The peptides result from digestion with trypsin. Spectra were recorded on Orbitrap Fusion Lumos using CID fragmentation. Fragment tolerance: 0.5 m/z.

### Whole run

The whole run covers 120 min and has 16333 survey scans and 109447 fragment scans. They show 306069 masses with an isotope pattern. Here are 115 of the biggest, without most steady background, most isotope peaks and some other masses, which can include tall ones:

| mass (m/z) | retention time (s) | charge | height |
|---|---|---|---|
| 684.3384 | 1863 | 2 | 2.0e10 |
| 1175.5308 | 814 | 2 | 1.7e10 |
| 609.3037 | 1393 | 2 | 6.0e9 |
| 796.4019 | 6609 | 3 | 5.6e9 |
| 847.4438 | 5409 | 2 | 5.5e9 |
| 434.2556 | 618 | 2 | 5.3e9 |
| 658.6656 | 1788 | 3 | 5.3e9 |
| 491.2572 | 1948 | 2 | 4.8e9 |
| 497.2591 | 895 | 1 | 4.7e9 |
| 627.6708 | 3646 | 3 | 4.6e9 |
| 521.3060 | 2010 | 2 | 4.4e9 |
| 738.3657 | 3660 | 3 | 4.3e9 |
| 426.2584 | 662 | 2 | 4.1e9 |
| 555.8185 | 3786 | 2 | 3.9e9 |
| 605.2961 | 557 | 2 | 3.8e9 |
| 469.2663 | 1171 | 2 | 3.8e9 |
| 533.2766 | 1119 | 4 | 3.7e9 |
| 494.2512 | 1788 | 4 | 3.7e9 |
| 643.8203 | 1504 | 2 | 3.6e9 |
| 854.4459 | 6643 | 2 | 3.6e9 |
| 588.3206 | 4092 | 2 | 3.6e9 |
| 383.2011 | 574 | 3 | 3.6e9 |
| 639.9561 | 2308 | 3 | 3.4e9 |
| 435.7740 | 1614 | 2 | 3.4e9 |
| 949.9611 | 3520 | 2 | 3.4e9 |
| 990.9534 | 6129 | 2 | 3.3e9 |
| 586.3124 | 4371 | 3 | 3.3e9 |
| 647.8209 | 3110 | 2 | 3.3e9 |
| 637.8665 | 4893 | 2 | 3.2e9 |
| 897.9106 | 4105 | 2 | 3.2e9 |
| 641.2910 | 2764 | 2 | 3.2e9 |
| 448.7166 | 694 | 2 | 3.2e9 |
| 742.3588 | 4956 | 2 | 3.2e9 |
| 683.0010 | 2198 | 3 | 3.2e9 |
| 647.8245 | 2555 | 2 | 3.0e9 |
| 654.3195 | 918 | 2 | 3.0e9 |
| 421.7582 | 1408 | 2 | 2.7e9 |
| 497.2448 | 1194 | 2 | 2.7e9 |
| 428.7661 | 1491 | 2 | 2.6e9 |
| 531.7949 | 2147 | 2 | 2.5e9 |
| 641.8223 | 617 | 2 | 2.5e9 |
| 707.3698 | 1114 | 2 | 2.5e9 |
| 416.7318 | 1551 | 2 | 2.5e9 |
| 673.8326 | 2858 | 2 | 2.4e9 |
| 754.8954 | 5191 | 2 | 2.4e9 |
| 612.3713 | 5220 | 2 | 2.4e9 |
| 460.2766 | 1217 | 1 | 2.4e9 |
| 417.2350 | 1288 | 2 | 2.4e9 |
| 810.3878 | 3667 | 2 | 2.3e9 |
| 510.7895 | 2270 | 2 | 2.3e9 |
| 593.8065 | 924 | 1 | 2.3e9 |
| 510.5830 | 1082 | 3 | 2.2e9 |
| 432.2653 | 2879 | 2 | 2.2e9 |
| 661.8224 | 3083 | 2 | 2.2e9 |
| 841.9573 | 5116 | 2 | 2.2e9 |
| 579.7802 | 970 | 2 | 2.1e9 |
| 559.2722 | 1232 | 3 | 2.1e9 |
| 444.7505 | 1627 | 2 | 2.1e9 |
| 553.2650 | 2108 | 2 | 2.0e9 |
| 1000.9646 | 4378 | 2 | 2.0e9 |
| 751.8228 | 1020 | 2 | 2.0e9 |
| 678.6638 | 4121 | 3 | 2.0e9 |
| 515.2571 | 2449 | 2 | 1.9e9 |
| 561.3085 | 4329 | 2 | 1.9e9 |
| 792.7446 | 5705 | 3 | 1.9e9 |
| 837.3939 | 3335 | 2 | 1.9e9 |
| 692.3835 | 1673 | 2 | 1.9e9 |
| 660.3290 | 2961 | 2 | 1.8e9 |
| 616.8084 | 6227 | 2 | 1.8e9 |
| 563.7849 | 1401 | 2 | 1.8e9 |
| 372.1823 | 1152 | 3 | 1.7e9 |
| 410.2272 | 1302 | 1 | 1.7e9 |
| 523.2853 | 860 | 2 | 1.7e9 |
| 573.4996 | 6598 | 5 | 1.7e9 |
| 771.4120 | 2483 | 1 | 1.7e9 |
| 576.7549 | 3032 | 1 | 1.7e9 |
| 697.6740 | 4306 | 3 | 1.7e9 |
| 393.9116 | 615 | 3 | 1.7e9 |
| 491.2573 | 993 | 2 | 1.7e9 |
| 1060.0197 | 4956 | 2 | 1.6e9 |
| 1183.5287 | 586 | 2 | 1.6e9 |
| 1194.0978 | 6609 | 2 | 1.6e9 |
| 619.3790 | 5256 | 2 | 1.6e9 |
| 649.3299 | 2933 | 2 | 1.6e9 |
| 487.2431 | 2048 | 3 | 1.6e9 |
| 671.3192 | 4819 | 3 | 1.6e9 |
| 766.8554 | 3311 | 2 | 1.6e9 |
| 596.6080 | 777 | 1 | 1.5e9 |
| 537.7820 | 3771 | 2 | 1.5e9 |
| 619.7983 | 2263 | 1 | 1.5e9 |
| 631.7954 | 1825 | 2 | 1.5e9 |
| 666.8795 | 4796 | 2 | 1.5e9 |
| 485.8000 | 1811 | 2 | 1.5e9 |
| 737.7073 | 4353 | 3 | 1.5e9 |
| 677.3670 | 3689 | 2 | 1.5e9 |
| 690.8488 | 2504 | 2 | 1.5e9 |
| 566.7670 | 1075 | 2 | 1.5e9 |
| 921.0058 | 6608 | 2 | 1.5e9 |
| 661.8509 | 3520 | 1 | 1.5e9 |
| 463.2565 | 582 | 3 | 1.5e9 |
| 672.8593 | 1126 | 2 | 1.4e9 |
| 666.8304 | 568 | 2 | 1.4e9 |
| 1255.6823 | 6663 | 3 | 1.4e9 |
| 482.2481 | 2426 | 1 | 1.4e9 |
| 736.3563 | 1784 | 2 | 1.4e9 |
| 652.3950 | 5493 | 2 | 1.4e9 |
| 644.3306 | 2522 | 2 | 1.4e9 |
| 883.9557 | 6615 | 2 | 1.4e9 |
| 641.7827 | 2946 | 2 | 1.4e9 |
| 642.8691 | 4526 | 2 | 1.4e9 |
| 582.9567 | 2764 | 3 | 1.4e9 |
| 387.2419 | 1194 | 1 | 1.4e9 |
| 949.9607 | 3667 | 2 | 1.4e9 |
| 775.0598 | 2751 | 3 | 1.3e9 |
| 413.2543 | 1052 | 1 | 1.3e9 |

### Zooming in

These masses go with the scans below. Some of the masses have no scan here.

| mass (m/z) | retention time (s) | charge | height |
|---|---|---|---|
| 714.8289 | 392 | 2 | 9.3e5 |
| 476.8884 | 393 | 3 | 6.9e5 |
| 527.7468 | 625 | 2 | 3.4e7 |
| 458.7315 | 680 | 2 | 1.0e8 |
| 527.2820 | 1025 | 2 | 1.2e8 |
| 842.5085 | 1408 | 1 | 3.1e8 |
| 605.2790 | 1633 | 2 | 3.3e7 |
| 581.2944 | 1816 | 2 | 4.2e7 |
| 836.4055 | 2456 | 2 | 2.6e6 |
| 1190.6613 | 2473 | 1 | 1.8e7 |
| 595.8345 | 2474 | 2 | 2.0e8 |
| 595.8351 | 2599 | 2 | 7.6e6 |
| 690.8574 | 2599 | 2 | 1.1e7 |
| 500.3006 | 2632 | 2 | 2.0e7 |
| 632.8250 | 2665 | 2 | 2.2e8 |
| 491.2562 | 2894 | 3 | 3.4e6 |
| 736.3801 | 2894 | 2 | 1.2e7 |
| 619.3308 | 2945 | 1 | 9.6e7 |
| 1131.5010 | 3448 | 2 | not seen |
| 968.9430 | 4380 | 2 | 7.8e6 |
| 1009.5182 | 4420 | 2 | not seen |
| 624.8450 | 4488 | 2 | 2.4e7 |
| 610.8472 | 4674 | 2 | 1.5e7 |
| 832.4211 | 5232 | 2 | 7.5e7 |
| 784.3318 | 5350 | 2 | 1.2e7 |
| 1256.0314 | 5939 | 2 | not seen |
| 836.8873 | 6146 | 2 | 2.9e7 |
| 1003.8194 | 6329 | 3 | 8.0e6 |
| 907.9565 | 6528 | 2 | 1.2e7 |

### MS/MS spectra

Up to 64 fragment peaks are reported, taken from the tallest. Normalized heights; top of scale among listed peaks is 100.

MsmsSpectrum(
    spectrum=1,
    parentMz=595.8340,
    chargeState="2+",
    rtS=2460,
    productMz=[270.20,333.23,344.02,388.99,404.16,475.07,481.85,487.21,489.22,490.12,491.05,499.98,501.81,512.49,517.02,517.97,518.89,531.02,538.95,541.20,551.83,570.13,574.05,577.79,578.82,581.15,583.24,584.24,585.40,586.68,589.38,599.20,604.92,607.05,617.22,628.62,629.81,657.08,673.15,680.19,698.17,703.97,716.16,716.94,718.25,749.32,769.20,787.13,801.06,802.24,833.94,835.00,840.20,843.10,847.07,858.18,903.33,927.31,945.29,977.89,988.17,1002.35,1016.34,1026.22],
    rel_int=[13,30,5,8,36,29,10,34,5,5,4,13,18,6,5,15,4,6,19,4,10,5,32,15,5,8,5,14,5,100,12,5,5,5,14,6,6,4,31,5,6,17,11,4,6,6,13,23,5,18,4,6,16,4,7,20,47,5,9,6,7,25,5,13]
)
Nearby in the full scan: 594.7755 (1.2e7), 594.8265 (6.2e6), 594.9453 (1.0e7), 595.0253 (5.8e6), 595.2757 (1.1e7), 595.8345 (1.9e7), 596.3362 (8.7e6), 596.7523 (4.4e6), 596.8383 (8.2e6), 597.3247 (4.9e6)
Possible sequences:
1. STVTEVVAASVK	99%
Assigned peaks:
y3	333.23
b4	388.99
y4	404.16
y5	475.07
b5-H2O	499.98
y10 2+	501.81
b5	517.97
b5 isotope	518.89
y6	574.05
prec-H2O 2+	586.68
b6-H2O	599.20
b6	617.22
y7	673.15
b7-H2O	698.17
b7	716.16
b8-H2O	769.20
b8	787.13
y8	802.24
b9-H2O	840.20
b9	858.18
y9	903.33
b10-H2O	927.31
b10	945.29
y10	1002.35
a11	1016.34
b11-H2O	1026.22

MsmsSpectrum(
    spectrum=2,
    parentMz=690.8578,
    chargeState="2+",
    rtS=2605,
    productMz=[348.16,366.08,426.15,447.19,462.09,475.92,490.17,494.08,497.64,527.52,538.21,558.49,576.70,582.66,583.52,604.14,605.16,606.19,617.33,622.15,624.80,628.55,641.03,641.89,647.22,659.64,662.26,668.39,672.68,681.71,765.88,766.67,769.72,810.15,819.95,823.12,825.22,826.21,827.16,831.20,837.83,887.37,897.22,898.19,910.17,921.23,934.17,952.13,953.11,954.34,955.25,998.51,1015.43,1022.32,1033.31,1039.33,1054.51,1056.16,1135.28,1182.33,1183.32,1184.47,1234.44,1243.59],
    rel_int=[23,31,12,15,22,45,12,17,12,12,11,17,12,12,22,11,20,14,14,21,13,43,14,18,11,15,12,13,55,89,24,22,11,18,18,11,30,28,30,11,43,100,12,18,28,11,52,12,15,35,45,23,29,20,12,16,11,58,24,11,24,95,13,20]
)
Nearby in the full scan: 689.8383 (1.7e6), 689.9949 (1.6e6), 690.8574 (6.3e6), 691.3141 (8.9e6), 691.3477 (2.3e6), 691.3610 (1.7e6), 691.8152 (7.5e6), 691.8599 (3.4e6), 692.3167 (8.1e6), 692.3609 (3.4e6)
Possible sequences:
1. HC[Nethylmaleimide]QPGQFVIVK	99%
Assigned peaks:
b2	366.08
b3-H2O	475.92
b3	494.08
y5	605.16
y10 2+	622.15
prec-H2O 2+	681.71
y8	887.37
y9	1015.43
b8	1022.32
b9	1135.28
b10	1234.44
y10	1243.59

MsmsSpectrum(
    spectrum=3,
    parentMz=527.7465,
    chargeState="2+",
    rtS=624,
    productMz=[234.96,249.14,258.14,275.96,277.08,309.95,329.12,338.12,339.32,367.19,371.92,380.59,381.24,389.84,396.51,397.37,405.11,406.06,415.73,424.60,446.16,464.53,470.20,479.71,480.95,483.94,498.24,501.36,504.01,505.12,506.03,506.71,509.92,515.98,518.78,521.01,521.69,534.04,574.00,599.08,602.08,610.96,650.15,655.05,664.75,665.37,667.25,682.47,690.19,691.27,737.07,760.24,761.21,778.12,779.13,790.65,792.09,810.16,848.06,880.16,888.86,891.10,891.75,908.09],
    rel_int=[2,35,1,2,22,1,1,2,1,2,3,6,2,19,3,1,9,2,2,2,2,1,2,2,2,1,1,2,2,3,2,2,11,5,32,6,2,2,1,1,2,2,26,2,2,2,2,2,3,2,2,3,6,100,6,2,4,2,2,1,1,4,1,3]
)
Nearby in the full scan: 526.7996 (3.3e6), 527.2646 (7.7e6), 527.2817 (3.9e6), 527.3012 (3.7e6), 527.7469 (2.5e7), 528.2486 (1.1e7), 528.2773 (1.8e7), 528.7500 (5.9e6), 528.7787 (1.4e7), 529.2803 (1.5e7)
Possible sequences:
1. YLQEMNEK	95%
Assigned peaks:
a2	249.14
b2	277.08
y3-H2O	371.92
y3 or y6 2+	389.84
b3	405.11
b3 isotope	406.06
y7 2+	446.16
b4-H2O	515.98
prec-H2O 2+	518.78
y4	521.01
y5	650.15
y6-H2O	760.24
y6	778.12
b7	908.09

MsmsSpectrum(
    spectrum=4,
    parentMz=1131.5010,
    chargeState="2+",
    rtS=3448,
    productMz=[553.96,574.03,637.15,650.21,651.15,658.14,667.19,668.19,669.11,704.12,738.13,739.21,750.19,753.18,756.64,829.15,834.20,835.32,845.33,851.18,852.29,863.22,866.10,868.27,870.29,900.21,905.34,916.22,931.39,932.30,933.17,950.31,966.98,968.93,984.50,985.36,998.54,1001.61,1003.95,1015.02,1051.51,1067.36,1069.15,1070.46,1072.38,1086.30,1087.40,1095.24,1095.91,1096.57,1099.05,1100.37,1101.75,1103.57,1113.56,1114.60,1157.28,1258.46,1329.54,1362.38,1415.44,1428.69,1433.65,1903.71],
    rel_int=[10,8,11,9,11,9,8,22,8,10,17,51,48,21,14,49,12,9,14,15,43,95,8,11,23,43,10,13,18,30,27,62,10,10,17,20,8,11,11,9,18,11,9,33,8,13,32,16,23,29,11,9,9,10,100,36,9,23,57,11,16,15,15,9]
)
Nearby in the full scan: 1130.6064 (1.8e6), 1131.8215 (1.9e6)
Possible sequences:
1. SMNSDC[Nethylmaleimide]AVATSGIAGPTGGTPDK	90%
Assigned peaks:
y6	574.03
y7-NH3	658.14
y17 2+	750.19
y9	829.15
b7	834.20
y10	900.21
b8-NH3	916.22
b8	933.17
y12	1070.46
y13	1157.28
y14	1258.46
y15	1329.54
b13	1362.38
b14-H2O	1415.44
y16	1428.69
b20	1903.71

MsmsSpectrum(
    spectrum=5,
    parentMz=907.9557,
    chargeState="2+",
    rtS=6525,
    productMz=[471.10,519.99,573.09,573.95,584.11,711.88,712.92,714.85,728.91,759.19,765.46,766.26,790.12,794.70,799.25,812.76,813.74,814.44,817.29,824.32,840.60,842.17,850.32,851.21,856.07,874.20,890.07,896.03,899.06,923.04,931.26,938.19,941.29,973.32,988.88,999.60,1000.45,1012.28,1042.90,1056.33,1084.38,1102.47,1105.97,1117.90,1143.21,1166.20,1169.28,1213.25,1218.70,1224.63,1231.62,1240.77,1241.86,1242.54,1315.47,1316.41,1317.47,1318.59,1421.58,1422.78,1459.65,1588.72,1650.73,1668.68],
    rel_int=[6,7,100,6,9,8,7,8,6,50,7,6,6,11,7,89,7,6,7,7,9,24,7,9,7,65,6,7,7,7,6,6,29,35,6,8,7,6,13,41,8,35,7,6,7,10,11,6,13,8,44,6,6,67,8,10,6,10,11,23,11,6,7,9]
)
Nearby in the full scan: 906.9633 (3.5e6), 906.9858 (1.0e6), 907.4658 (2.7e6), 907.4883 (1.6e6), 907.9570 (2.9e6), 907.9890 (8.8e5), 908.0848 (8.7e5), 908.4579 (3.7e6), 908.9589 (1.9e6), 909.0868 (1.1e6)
Possible sequences:
1. LLEDLEEVDWPESIK	99%
Assigned peaks:
b4	471.10
y5	573.09
y5 isotope	573.95
b5	584.11
y6	759.19
y13 2+	794.70
b7-H2O	824.32
b7	842.17
y14 2+	851.21
y7	874.20
b8	941.29
y8	973.32
b9	1056.33
y9-H2O	1084.38
y9	1102.47
y10	1231.62
b10	1242.54
y12	1459.65
y13	1588.72
b14-H2O	1650.73
b14	1668.68

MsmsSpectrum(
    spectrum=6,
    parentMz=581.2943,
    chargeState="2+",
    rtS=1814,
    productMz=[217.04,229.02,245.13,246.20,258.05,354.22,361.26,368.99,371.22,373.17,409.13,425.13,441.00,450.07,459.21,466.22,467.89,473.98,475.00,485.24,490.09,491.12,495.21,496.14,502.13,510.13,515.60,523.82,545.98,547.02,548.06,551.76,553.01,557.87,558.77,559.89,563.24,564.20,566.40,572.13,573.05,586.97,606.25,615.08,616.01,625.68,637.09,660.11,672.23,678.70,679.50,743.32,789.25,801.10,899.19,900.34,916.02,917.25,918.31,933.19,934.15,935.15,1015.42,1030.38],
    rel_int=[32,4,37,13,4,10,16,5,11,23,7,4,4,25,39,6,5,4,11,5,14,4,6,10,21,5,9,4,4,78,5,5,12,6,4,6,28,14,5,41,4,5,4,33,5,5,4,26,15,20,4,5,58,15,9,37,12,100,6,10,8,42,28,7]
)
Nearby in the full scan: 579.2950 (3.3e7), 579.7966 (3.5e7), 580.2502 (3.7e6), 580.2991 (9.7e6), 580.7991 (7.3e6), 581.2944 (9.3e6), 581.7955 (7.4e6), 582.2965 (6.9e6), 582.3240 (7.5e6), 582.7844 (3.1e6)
Possible sequences:
1. MIQELGEDVK	99%
Assigned peaks:
a2	217.04
y2-NH3	229.02
b2	245.13
y3	361.26
b3	373.17
y8 2+	459.21
a4	473.98
b4-NH3	485.24
y4	490.09
y4 isotope	491.12
b4	502.13
y9 2+	515.60
y5	547.02
y5 isotope	548.06
prec-H2O 2+	572.13
b5	615.08
b5 isotope	616.01
y6	660.11
b6	672.23
y7	789.25
b7	801.10
b8-NH3 or y8-H2O	899.19
y8	917.25
y8 isotope	918.31
b9	1015.42
y9	1030.38

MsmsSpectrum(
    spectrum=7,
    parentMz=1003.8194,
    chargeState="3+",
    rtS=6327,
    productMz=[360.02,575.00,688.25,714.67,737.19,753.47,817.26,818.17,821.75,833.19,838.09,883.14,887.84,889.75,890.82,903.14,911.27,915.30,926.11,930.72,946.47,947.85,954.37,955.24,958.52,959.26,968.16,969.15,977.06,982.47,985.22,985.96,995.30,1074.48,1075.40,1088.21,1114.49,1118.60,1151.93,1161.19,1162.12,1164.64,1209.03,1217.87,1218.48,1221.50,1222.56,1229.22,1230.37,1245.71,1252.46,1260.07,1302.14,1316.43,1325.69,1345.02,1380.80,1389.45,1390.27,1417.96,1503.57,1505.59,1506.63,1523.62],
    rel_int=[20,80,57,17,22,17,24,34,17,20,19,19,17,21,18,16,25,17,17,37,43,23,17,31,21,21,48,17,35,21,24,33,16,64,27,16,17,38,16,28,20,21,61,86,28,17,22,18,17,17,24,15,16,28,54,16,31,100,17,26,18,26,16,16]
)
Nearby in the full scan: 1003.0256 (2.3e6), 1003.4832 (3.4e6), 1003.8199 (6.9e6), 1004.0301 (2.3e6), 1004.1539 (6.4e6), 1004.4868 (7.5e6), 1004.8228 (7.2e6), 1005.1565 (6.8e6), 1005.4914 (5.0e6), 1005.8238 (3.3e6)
Possible sequences:
1. LGHVMDQTIYAYISDGGIQEEISQGAGR selected as M+1	99%
Assigned peaks:
y4	360.02
y6	575.00
y7	688.25
b13 2+	753.47
y8	817.26
b16 2+	883.14
b17 2+	911.27
y18 2+	926.11
y9	946.47
b18 2+	968.16
b9	995.30
y10	1074.48
y10 isotope	1075.40
y21 2+	1114.49
b21-H2O 2+	1151.93
b21 2+	1161.19
b22 2+	1217.87
b26 2+	1389.45
b27 2+	1417.96
y15	1503.57
b13	1505.59
b13 isotope	1506.63

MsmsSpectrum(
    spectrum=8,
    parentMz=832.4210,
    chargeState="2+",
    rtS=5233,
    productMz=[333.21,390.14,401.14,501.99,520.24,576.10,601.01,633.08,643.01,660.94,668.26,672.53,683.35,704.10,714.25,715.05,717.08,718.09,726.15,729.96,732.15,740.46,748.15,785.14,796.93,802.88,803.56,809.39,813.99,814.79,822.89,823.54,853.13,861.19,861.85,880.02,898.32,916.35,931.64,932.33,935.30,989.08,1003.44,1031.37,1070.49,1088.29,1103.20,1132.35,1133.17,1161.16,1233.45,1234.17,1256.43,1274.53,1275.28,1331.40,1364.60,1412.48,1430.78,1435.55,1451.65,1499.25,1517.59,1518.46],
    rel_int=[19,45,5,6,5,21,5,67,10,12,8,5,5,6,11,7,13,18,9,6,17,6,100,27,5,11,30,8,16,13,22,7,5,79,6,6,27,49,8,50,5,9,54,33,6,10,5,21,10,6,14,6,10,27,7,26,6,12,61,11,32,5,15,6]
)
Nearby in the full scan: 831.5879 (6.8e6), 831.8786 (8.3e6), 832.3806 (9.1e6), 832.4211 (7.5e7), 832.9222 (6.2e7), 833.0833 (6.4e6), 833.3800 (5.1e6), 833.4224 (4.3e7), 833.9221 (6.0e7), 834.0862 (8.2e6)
Possible sequences:
1. VISMTEAALDGWGVSK	99%
Assigned peaks:
y3	333.21
y4	390.14
y10 2+	501.99
y5	576.10
y6	633.08
b6-H2O	643.01
b6	660.94
a7	704.10
b7-H2O	714.25
b7-H2O isotope	715.05
y14 2+	726.15
b7	732.15
y7	748.15
b8-H2O	785.14
y8	861.19
b9-H2O	898.32
b9	916.35
y9	932.33
y10	1003.44
b10	1031.37
b11-H2O	1070.49
b11	1088.29
y11	1132.35
y11 isotope	1133.17
y12	1233.45
b12-H2O	1256.43
b12	1274.53
b13	1331.40
y13	1364.60
b14-H2O	1412.48
b14	1430.78
y14	1451.65
b15	1517.59
b15 isotope	1518.46

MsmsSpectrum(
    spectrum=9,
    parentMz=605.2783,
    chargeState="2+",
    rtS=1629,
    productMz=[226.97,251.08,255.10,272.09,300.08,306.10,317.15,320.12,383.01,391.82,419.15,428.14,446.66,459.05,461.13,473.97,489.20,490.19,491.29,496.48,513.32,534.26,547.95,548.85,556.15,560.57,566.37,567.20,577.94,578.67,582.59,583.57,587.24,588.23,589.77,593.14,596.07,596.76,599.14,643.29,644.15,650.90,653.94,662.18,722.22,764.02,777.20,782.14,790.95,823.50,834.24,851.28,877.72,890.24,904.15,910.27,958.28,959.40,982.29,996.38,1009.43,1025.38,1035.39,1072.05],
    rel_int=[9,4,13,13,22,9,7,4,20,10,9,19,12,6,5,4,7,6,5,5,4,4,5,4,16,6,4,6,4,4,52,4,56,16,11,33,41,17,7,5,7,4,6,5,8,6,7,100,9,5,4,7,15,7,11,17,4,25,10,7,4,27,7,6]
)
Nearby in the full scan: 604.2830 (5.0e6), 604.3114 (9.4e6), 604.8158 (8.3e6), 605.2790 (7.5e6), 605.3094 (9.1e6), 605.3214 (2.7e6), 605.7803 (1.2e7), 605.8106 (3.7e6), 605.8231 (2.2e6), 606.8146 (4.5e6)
Possible sequences:
1. C[Nethylmaleimide]AQPEHIMR	99%
Assigned peaks:
a2	272.09
b2	300.08
y2	306.10
y6 2+	391.82
y3	419.15
b3	428.14
y7-H2O 2+	446.66
y4	556.15
prec-H2O 2+	596.07
y6	782.14
b6	790.95
b7	904.15
y7	910.27
b8	1035.39

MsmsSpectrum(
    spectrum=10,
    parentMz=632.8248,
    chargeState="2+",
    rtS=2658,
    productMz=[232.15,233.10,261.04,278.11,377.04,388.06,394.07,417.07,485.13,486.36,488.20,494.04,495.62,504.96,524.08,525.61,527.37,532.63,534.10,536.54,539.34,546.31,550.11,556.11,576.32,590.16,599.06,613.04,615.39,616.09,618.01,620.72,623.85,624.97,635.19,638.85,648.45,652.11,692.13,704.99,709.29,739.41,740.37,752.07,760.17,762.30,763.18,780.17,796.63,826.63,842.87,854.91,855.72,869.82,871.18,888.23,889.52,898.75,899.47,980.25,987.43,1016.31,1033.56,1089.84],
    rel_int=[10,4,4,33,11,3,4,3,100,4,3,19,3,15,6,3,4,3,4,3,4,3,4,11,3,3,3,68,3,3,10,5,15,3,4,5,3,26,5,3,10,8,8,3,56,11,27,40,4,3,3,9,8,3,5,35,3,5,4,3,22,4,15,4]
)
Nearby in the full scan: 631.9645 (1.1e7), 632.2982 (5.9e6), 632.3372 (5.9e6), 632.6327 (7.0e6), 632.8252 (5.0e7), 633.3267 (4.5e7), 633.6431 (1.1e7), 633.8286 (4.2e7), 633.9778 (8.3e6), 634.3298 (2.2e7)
Possible sequences: not identified

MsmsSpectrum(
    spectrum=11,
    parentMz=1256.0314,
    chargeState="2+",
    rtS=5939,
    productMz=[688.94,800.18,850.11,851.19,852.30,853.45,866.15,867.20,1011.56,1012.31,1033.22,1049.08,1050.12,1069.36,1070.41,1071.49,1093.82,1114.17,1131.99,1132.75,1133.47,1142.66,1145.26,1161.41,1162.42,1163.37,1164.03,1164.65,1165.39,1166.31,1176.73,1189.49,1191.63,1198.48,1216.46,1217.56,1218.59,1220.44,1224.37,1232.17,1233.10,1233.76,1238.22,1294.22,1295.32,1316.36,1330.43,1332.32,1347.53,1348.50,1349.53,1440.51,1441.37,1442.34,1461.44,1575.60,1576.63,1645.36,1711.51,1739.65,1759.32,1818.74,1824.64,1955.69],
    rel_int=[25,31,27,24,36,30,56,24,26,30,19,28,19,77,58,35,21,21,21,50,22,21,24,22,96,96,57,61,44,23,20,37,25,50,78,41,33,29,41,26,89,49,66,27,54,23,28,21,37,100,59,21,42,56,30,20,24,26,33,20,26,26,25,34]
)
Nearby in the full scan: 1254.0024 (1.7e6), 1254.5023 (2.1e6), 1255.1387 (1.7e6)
Possible sequences:
1. DMHGDSEYNIMFGPDIC[Nethylmaleimide]GPGTK selected as M+2	90%
Assigned peaks:
y7	800.18
y9	1012.31
b9	1049.08
b9 isotope	1050.12
y10	1069.36
y10 isotope	1070.41
y20 2+	1131.99
b10-NH3	1145.26
b10	1162.42
y11	1216.46
y11 isotope	1217.56
y12-NH3	1330.43
y12	1347.53
b12	1440.51
b14-H2O	1576.63

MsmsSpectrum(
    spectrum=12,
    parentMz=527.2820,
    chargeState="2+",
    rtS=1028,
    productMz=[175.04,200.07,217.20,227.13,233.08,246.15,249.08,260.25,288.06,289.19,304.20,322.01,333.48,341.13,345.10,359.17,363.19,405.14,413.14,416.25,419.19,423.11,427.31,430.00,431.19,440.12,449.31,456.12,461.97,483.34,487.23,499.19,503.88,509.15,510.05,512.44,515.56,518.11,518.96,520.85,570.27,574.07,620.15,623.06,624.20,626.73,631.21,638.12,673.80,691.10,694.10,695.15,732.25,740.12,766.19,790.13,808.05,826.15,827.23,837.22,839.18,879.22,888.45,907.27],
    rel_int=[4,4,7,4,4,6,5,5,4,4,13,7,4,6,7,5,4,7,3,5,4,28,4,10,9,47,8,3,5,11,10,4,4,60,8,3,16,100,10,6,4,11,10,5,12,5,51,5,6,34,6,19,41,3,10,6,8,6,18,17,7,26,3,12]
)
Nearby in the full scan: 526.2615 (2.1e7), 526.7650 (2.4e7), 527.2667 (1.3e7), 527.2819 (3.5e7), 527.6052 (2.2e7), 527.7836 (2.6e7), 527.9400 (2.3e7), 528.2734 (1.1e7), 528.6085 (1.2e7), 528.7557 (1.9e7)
Possible sequences:
1. SSFTGSAAVVK	99%
Assigned peaks:
b2	175.04
y2	246.15
b3	322.01
y3	345.10
b4-H2O	405.14
y4	416.25
b4	423.11
y9 2+	440.12
b5-H2O	461.97
y5	487.23
prec-H2O 2+	518.11
y6	574.07
b7-H2O	620.15
y7	631.21
b7	638.12
b8-H2O	691.10
y8	732.25
b9-H2O	790.13
b9	808.05
y9	879.22
b10	907.27

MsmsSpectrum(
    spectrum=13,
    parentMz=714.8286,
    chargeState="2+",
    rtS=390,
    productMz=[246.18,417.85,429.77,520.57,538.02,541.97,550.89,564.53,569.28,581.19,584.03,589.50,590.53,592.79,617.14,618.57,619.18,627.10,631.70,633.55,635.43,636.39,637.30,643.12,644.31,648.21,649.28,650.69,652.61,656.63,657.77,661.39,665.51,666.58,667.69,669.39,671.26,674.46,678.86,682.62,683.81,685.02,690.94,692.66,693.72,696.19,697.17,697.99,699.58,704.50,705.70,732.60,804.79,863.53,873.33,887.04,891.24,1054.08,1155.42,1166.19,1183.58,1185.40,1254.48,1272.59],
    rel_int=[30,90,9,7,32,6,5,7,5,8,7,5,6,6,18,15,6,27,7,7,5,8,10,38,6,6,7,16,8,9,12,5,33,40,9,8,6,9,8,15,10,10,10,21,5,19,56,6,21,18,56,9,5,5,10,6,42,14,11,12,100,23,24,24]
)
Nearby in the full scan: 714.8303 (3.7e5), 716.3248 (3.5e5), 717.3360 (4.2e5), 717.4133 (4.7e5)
Possible sequences:
1. RSPNSYGEYEAR	99%
Assigned peaks:
y2	246.18
y4	538.02
y5-H2O	649.28
prec-H2O 2+	705.70
b8-H2O	873.33
b8	891.24
a10	1155.42
b10	1183.58
y10	1185.40
b11	1254.48
y11	1272.59

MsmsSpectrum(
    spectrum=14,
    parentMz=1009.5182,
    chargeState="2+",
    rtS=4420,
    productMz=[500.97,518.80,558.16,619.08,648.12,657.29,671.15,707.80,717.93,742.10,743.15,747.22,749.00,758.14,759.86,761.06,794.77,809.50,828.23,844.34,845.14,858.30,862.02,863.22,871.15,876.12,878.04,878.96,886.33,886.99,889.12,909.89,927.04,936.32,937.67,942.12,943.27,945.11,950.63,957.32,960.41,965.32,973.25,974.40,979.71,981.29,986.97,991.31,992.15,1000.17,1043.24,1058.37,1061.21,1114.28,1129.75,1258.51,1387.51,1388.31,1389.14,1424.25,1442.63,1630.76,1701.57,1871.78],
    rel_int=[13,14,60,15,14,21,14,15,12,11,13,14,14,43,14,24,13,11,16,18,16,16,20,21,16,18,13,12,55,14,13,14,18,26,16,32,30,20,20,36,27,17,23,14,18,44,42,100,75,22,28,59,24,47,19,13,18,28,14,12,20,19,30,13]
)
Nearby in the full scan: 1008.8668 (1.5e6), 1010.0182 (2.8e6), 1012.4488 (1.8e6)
Possible sequences:
1. TVTEEEAEATAQTVGLAAVK	99%
Assigned peaks:
y5	500.97
y6	558.16
y7	657.29
b6-H2O	671.15
b7-H2O	742.10
y8	758.14
b8-H2O	871.15
y9	886.33
b8	889.12
b9-H2O	942.12
y10	957.32
prec-H2O 2+	1000.17
b10-H2O	1043.24
y11	1058.37
b10	1061.21
b11-H2O	1114.28
y13	1258.51
b17	1701.57
b19	1871.78

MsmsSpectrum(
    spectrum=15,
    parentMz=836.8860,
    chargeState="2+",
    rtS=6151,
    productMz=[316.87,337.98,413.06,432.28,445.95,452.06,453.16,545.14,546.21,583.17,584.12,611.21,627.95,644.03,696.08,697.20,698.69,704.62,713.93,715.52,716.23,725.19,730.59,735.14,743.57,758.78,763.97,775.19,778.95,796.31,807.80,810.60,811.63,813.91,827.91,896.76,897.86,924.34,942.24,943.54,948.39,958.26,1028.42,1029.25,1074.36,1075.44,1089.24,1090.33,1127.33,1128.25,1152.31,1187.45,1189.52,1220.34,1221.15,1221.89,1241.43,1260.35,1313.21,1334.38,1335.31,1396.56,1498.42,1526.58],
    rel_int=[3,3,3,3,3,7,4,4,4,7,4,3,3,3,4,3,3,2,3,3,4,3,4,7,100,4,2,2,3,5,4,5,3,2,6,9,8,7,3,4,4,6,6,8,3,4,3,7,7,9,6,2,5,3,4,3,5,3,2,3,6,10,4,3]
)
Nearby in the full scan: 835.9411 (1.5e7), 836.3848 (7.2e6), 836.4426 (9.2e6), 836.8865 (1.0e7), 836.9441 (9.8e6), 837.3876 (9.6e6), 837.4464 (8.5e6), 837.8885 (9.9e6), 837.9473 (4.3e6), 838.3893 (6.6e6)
Possible sequences:
1. YIDEC[Nethylmaleimide]GAANFFGIK	90%
Assigned peaks:
y5	611.21
y6	725.19
y7	796.31
y9	924.34
b8	948.39
y10	1152.31
y12	1396.56
b13	1526.58

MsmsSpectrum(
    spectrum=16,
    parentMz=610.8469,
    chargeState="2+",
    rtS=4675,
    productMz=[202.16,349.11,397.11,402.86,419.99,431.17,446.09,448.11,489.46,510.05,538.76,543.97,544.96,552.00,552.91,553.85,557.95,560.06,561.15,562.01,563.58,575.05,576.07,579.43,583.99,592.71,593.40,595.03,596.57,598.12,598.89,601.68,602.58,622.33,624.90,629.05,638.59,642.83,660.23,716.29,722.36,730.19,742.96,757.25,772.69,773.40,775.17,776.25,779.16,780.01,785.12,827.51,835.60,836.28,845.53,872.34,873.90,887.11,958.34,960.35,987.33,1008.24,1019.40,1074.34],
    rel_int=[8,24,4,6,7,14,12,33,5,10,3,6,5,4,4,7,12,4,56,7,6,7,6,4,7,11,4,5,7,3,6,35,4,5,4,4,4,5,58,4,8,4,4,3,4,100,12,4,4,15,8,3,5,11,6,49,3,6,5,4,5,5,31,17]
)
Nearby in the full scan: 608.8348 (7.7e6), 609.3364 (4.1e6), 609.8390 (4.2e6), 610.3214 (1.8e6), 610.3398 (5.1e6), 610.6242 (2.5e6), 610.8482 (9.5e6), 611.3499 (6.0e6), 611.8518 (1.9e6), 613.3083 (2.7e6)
Possible sequences:
1. SNFVIVDSVIK	99%
Assigned peaks:
b2	202.16
b3	349.11
a4	419.99
b4-NH3	431.17
y4	446.09
b4	448.11
y9 2+	510.05
y5	561.15
y5 isotope	562.01
prec-H2O 2+	601.68
y6	660.23
b7-H2O	757.25
y7	773.40
b7	775.17
b7 isotope	776.25
y8	872.34
y9	1019.40
b10	1074.34

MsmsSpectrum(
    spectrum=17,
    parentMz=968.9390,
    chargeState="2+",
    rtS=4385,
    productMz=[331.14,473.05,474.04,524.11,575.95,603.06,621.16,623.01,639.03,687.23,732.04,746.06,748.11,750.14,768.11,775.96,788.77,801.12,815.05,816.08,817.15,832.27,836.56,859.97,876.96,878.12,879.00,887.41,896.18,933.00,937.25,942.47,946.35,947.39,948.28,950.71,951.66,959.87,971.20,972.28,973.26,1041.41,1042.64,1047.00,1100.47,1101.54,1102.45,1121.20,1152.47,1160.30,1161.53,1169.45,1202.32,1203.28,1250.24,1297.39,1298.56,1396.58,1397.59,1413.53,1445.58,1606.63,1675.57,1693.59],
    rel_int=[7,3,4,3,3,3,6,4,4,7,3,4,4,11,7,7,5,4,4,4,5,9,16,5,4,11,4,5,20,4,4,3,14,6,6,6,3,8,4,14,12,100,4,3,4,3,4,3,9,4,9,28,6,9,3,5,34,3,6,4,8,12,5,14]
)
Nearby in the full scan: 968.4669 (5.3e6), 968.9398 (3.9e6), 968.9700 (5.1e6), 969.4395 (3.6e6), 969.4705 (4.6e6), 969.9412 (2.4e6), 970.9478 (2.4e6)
Possible sequences:
1. SWSMFEQPEQNELSPK	99%
Assigned peaks:
y3	331.14
b4-H2O	474.04
b5-H2O	621.16
b5	639.03
y6	687.23
b6-H2O	750.14
b6	768.11
y13 2+	788.77
y14 2+	832.27
b7-H2O	878.12
b7-H2O isotope	879.00
b7	896.18
prec-H2O 2+	959.87
y9	1041.41
y10-NH3	1152.47
y10	1169.45
y11	1298.56
y12	1445.58
b13	1606.63
b14-H2O	1675.57
b14	1693.59

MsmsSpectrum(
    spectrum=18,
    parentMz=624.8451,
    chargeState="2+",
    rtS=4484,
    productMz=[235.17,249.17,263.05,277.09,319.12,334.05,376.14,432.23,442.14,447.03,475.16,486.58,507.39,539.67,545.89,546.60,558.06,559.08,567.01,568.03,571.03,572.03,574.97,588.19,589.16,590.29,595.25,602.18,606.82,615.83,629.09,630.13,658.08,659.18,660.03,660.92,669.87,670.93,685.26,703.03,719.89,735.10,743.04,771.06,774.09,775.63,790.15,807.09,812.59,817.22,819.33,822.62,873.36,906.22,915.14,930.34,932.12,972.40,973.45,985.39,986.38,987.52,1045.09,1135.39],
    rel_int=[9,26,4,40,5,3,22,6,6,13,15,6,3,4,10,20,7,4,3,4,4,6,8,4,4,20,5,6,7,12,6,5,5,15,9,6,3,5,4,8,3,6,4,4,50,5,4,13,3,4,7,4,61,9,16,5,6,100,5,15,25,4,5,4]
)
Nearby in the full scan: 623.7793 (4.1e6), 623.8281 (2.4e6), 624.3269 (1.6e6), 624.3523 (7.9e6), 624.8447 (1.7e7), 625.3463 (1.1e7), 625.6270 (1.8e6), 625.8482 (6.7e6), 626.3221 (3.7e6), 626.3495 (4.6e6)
Possible sequences:
1. IYVVDLNIDGK	99%
Assigned peaks:
a2	249.17
b2	277.09
y3	319.12
b3	376.14
y4	432.23
a4	447.03
b4	475.16
y5	545.89
b5	590.29
prec-H2O 2+	615.83
y6	659.18
y6 isotope	660.03
b6-H2O	685.26
y7	774.09
b7	817.22
y8	873.36
b8	930.34
y9	972.40
y9 isotope	973.45
y10	1135.39

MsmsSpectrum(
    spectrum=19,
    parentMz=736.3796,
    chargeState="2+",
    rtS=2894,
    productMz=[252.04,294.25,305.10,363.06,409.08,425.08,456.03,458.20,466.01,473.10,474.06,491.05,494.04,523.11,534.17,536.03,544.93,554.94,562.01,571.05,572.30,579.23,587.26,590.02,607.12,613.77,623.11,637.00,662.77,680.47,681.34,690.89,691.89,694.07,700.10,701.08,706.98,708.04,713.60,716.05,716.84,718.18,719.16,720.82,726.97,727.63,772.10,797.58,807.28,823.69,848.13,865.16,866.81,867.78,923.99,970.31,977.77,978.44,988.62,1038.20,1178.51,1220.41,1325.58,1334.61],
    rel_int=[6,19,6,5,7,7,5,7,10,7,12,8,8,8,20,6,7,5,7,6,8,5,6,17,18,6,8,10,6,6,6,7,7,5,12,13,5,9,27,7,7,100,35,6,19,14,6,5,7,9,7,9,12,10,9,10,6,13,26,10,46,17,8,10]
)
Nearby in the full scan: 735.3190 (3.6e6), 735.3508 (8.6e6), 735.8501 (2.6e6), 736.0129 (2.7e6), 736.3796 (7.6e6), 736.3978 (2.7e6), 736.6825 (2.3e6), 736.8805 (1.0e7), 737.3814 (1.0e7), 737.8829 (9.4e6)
Possible sequences:
1. HNELLQGGTIDFK	99%
Assigned peaks:
b2	252.04
y2	294.25
b3-H2O	363.06
y3	409.08
a4	466.01
b4	494.04
a5	579.23
b5-NH3 or b11 2+	590.02
b5	607.12
y5	623.11
y6	680.47
b6-NH3	718.18
b6-NH3 isotope	719.16
prec-H2O 2+	727.63
y8	865.16
y9	978.44
b11	1178.51
y11	1220.41
b12	1325.58
y12	1334.61

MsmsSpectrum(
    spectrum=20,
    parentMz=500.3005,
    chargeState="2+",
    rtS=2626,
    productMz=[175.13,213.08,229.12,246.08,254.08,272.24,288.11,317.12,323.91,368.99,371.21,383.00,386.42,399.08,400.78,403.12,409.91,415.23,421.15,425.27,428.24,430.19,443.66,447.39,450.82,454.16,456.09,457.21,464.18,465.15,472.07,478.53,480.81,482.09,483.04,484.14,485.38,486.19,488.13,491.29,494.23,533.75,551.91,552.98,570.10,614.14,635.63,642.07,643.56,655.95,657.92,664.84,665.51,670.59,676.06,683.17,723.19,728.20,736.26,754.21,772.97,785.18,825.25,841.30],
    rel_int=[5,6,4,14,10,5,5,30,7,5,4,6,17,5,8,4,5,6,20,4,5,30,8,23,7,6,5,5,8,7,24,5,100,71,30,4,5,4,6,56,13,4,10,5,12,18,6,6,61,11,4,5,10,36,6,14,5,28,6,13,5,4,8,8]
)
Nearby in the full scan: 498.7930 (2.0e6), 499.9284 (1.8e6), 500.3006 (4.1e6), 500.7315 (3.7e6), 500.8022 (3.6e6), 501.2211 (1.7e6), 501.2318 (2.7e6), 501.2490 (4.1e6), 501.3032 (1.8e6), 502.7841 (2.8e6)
Possible sequences:
1. ASINLALAAR	99%
Assigned peaks:
y2	246.08
b3-H2O	254.08
y3	317.12
b4-NH3	368.99
y8 2+	421.15
y4	430.19
b5-NH3	482.09
b5-NH3 isotope	483.04
prec-H2O 2+	491.29
b6	570.10
y6	614.14
b7	683.17
y7	728.20
b8-H2O	736.26
b8	754.21
b9	825.25
y8	841.30

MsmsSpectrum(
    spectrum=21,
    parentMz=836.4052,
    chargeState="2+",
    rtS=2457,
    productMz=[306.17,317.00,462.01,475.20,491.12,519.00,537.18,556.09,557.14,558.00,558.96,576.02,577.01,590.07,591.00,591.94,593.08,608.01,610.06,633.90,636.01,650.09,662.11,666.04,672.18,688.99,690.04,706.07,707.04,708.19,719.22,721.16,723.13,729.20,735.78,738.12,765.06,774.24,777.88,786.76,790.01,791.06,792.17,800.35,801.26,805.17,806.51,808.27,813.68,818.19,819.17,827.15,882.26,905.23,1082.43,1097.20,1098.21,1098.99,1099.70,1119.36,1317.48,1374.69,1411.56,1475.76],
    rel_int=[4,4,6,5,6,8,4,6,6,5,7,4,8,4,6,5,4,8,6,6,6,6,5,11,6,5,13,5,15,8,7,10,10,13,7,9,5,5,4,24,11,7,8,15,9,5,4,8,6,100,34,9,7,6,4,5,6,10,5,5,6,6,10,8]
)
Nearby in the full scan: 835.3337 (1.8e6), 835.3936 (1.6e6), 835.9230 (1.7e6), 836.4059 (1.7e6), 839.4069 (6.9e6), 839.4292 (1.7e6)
Possible sequences:
1. VPTGPTTLDAEVDDNK	99%
Assigned peaks:
y4	491.12
y5	590.07
y6	719.22
y14-H2O 2+	729.20
y14 2+	738.12
y15 2+	786.76
y7	790.01
prec-H2O 2+	827.15
b9	882.26
y8	905.23
b11	1082.43
y10	1119.36
y12	1317.48
y13	1374.69
b14	1411.56
y14	1475.76

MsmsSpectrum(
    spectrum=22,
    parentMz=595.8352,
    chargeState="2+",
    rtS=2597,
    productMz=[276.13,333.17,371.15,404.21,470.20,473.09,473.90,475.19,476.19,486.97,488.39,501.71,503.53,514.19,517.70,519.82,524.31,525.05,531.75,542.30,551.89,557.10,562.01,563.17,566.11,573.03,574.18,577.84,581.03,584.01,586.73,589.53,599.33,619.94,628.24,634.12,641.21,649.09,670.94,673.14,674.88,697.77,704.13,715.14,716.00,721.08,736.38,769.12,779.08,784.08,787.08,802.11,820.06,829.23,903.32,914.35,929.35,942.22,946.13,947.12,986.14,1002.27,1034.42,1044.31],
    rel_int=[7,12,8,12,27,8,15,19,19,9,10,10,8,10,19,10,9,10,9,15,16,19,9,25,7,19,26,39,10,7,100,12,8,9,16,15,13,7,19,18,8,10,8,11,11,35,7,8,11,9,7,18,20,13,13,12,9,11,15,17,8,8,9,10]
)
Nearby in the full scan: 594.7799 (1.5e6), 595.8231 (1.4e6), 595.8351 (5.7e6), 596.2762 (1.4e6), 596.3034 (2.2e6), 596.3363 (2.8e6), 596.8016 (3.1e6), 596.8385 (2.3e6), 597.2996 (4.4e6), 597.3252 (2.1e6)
Same precursor as scan 1, but 2 min later. Recurring here: scan 1's y4, y5, y6, y7, y8, y9, y10 and y10 2+.
Possible sequences:
1. STVTEVVAASVK	99%
Assigned peaks:
y3	333.17
b4-H2O	371.15
y4	404.21
y5	475.19
y10 2+	501.71
y6	574.18
prec-H2O 2+	586.73
b6-H2O	599.33
y7	673.14
b8	787.08
y8	802.11
y9	903.32
y10	1002.27
b11	1044.31

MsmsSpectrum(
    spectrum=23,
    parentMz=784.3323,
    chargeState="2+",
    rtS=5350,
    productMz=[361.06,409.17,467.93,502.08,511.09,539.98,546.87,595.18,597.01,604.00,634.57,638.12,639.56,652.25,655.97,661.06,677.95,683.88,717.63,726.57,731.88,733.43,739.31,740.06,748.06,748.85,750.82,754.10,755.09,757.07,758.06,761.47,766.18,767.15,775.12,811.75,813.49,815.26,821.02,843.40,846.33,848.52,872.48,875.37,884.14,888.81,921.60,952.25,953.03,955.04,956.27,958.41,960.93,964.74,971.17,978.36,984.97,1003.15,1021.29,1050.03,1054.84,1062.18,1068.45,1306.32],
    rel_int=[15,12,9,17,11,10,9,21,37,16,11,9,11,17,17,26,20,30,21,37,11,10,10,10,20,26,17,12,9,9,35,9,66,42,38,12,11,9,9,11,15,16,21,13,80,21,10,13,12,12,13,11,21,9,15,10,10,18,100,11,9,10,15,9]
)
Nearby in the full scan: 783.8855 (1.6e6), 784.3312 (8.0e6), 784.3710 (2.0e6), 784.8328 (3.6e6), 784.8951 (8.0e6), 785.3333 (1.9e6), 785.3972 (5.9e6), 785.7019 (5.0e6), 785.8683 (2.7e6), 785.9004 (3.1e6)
Possible sequences:
1. DMNWHTWGMFSR	99%
Assigned peaks:
b3	361.06
y3	409.17
y8 2+	511.09
y4	539.98
b4	546.87
y5	597.01
a5	655.97
y10 2+	661.06
b5	683.88
y11 2+	726.57
prec-H2O 2+	775.12
y7	884.14
b7	971.17
y8	1021.29
b10	1306.32

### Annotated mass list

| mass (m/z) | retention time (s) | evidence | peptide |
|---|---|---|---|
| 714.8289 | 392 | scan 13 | RSPNSYGEYEAR |
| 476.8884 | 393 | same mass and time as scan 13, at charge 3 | RSPNSYGEYEAR |
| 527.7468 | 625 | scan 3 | YLQEMNEK |
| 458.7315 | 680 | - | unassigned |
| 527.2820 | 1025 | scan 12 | SSFTGSAAVVK |
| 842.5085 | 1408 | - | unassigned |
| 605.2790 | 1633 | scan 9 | C[Nethylmaleimide]AQPEHIMR |
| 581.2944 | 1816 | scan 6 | MIQELGEDVK |
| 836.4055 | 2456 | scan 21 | VPTGPTTLDAEVDDNK |
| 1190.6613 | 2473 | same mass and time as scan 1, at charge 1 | STVTEVVAASVK |
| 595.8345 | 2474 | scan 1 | STVTEVVAASVK |
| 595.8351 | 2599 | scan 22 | STVTEVVAASVK |
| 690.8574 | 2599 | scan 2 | HC[Nethylmaleimide]QPGQFVIVK |
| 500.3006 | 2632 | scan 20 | ASINLALAAR |
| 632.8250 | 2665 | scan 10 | unassigned |
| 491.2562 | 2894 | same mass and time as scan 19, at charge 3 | HNELLQGGTIDFK |
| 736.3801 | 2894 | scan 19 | HNELLQGGTIDFK |
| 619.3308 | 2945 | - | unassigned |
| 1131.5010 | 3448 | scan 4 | SMNSDC[Nethylmaleimide]AVATSGIAGPTGGTPDK |
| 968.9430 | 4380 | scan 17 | SWSMFEQPEQNELSPK |
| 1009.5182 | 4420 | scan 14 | TVTEEEAEATAQTVGLAAVK |
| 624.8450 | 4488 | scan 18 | IYVVDLNIDGK |
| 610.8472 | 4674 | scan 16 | SNFVIVDSVIK |
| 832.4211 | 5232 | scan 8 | VISMTEAALDGWGVSK |
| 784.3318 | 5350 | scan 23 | DMNWHTWGMFSR |
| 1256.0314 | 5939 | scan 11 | DMHGDSEYNIMFGPDIC[Nethylmaleimide]GPGTK selected as M+2 |
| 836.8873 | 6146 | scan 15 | YIDEC[Nethylmaleimide]GAANFFGIK |
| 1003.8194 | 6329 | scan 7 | LGHVMDQTIYAYISDGGIQEEISQGAGR selected as M+1 |
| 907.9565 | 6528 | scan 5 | LLEDLEEVDWPESIK |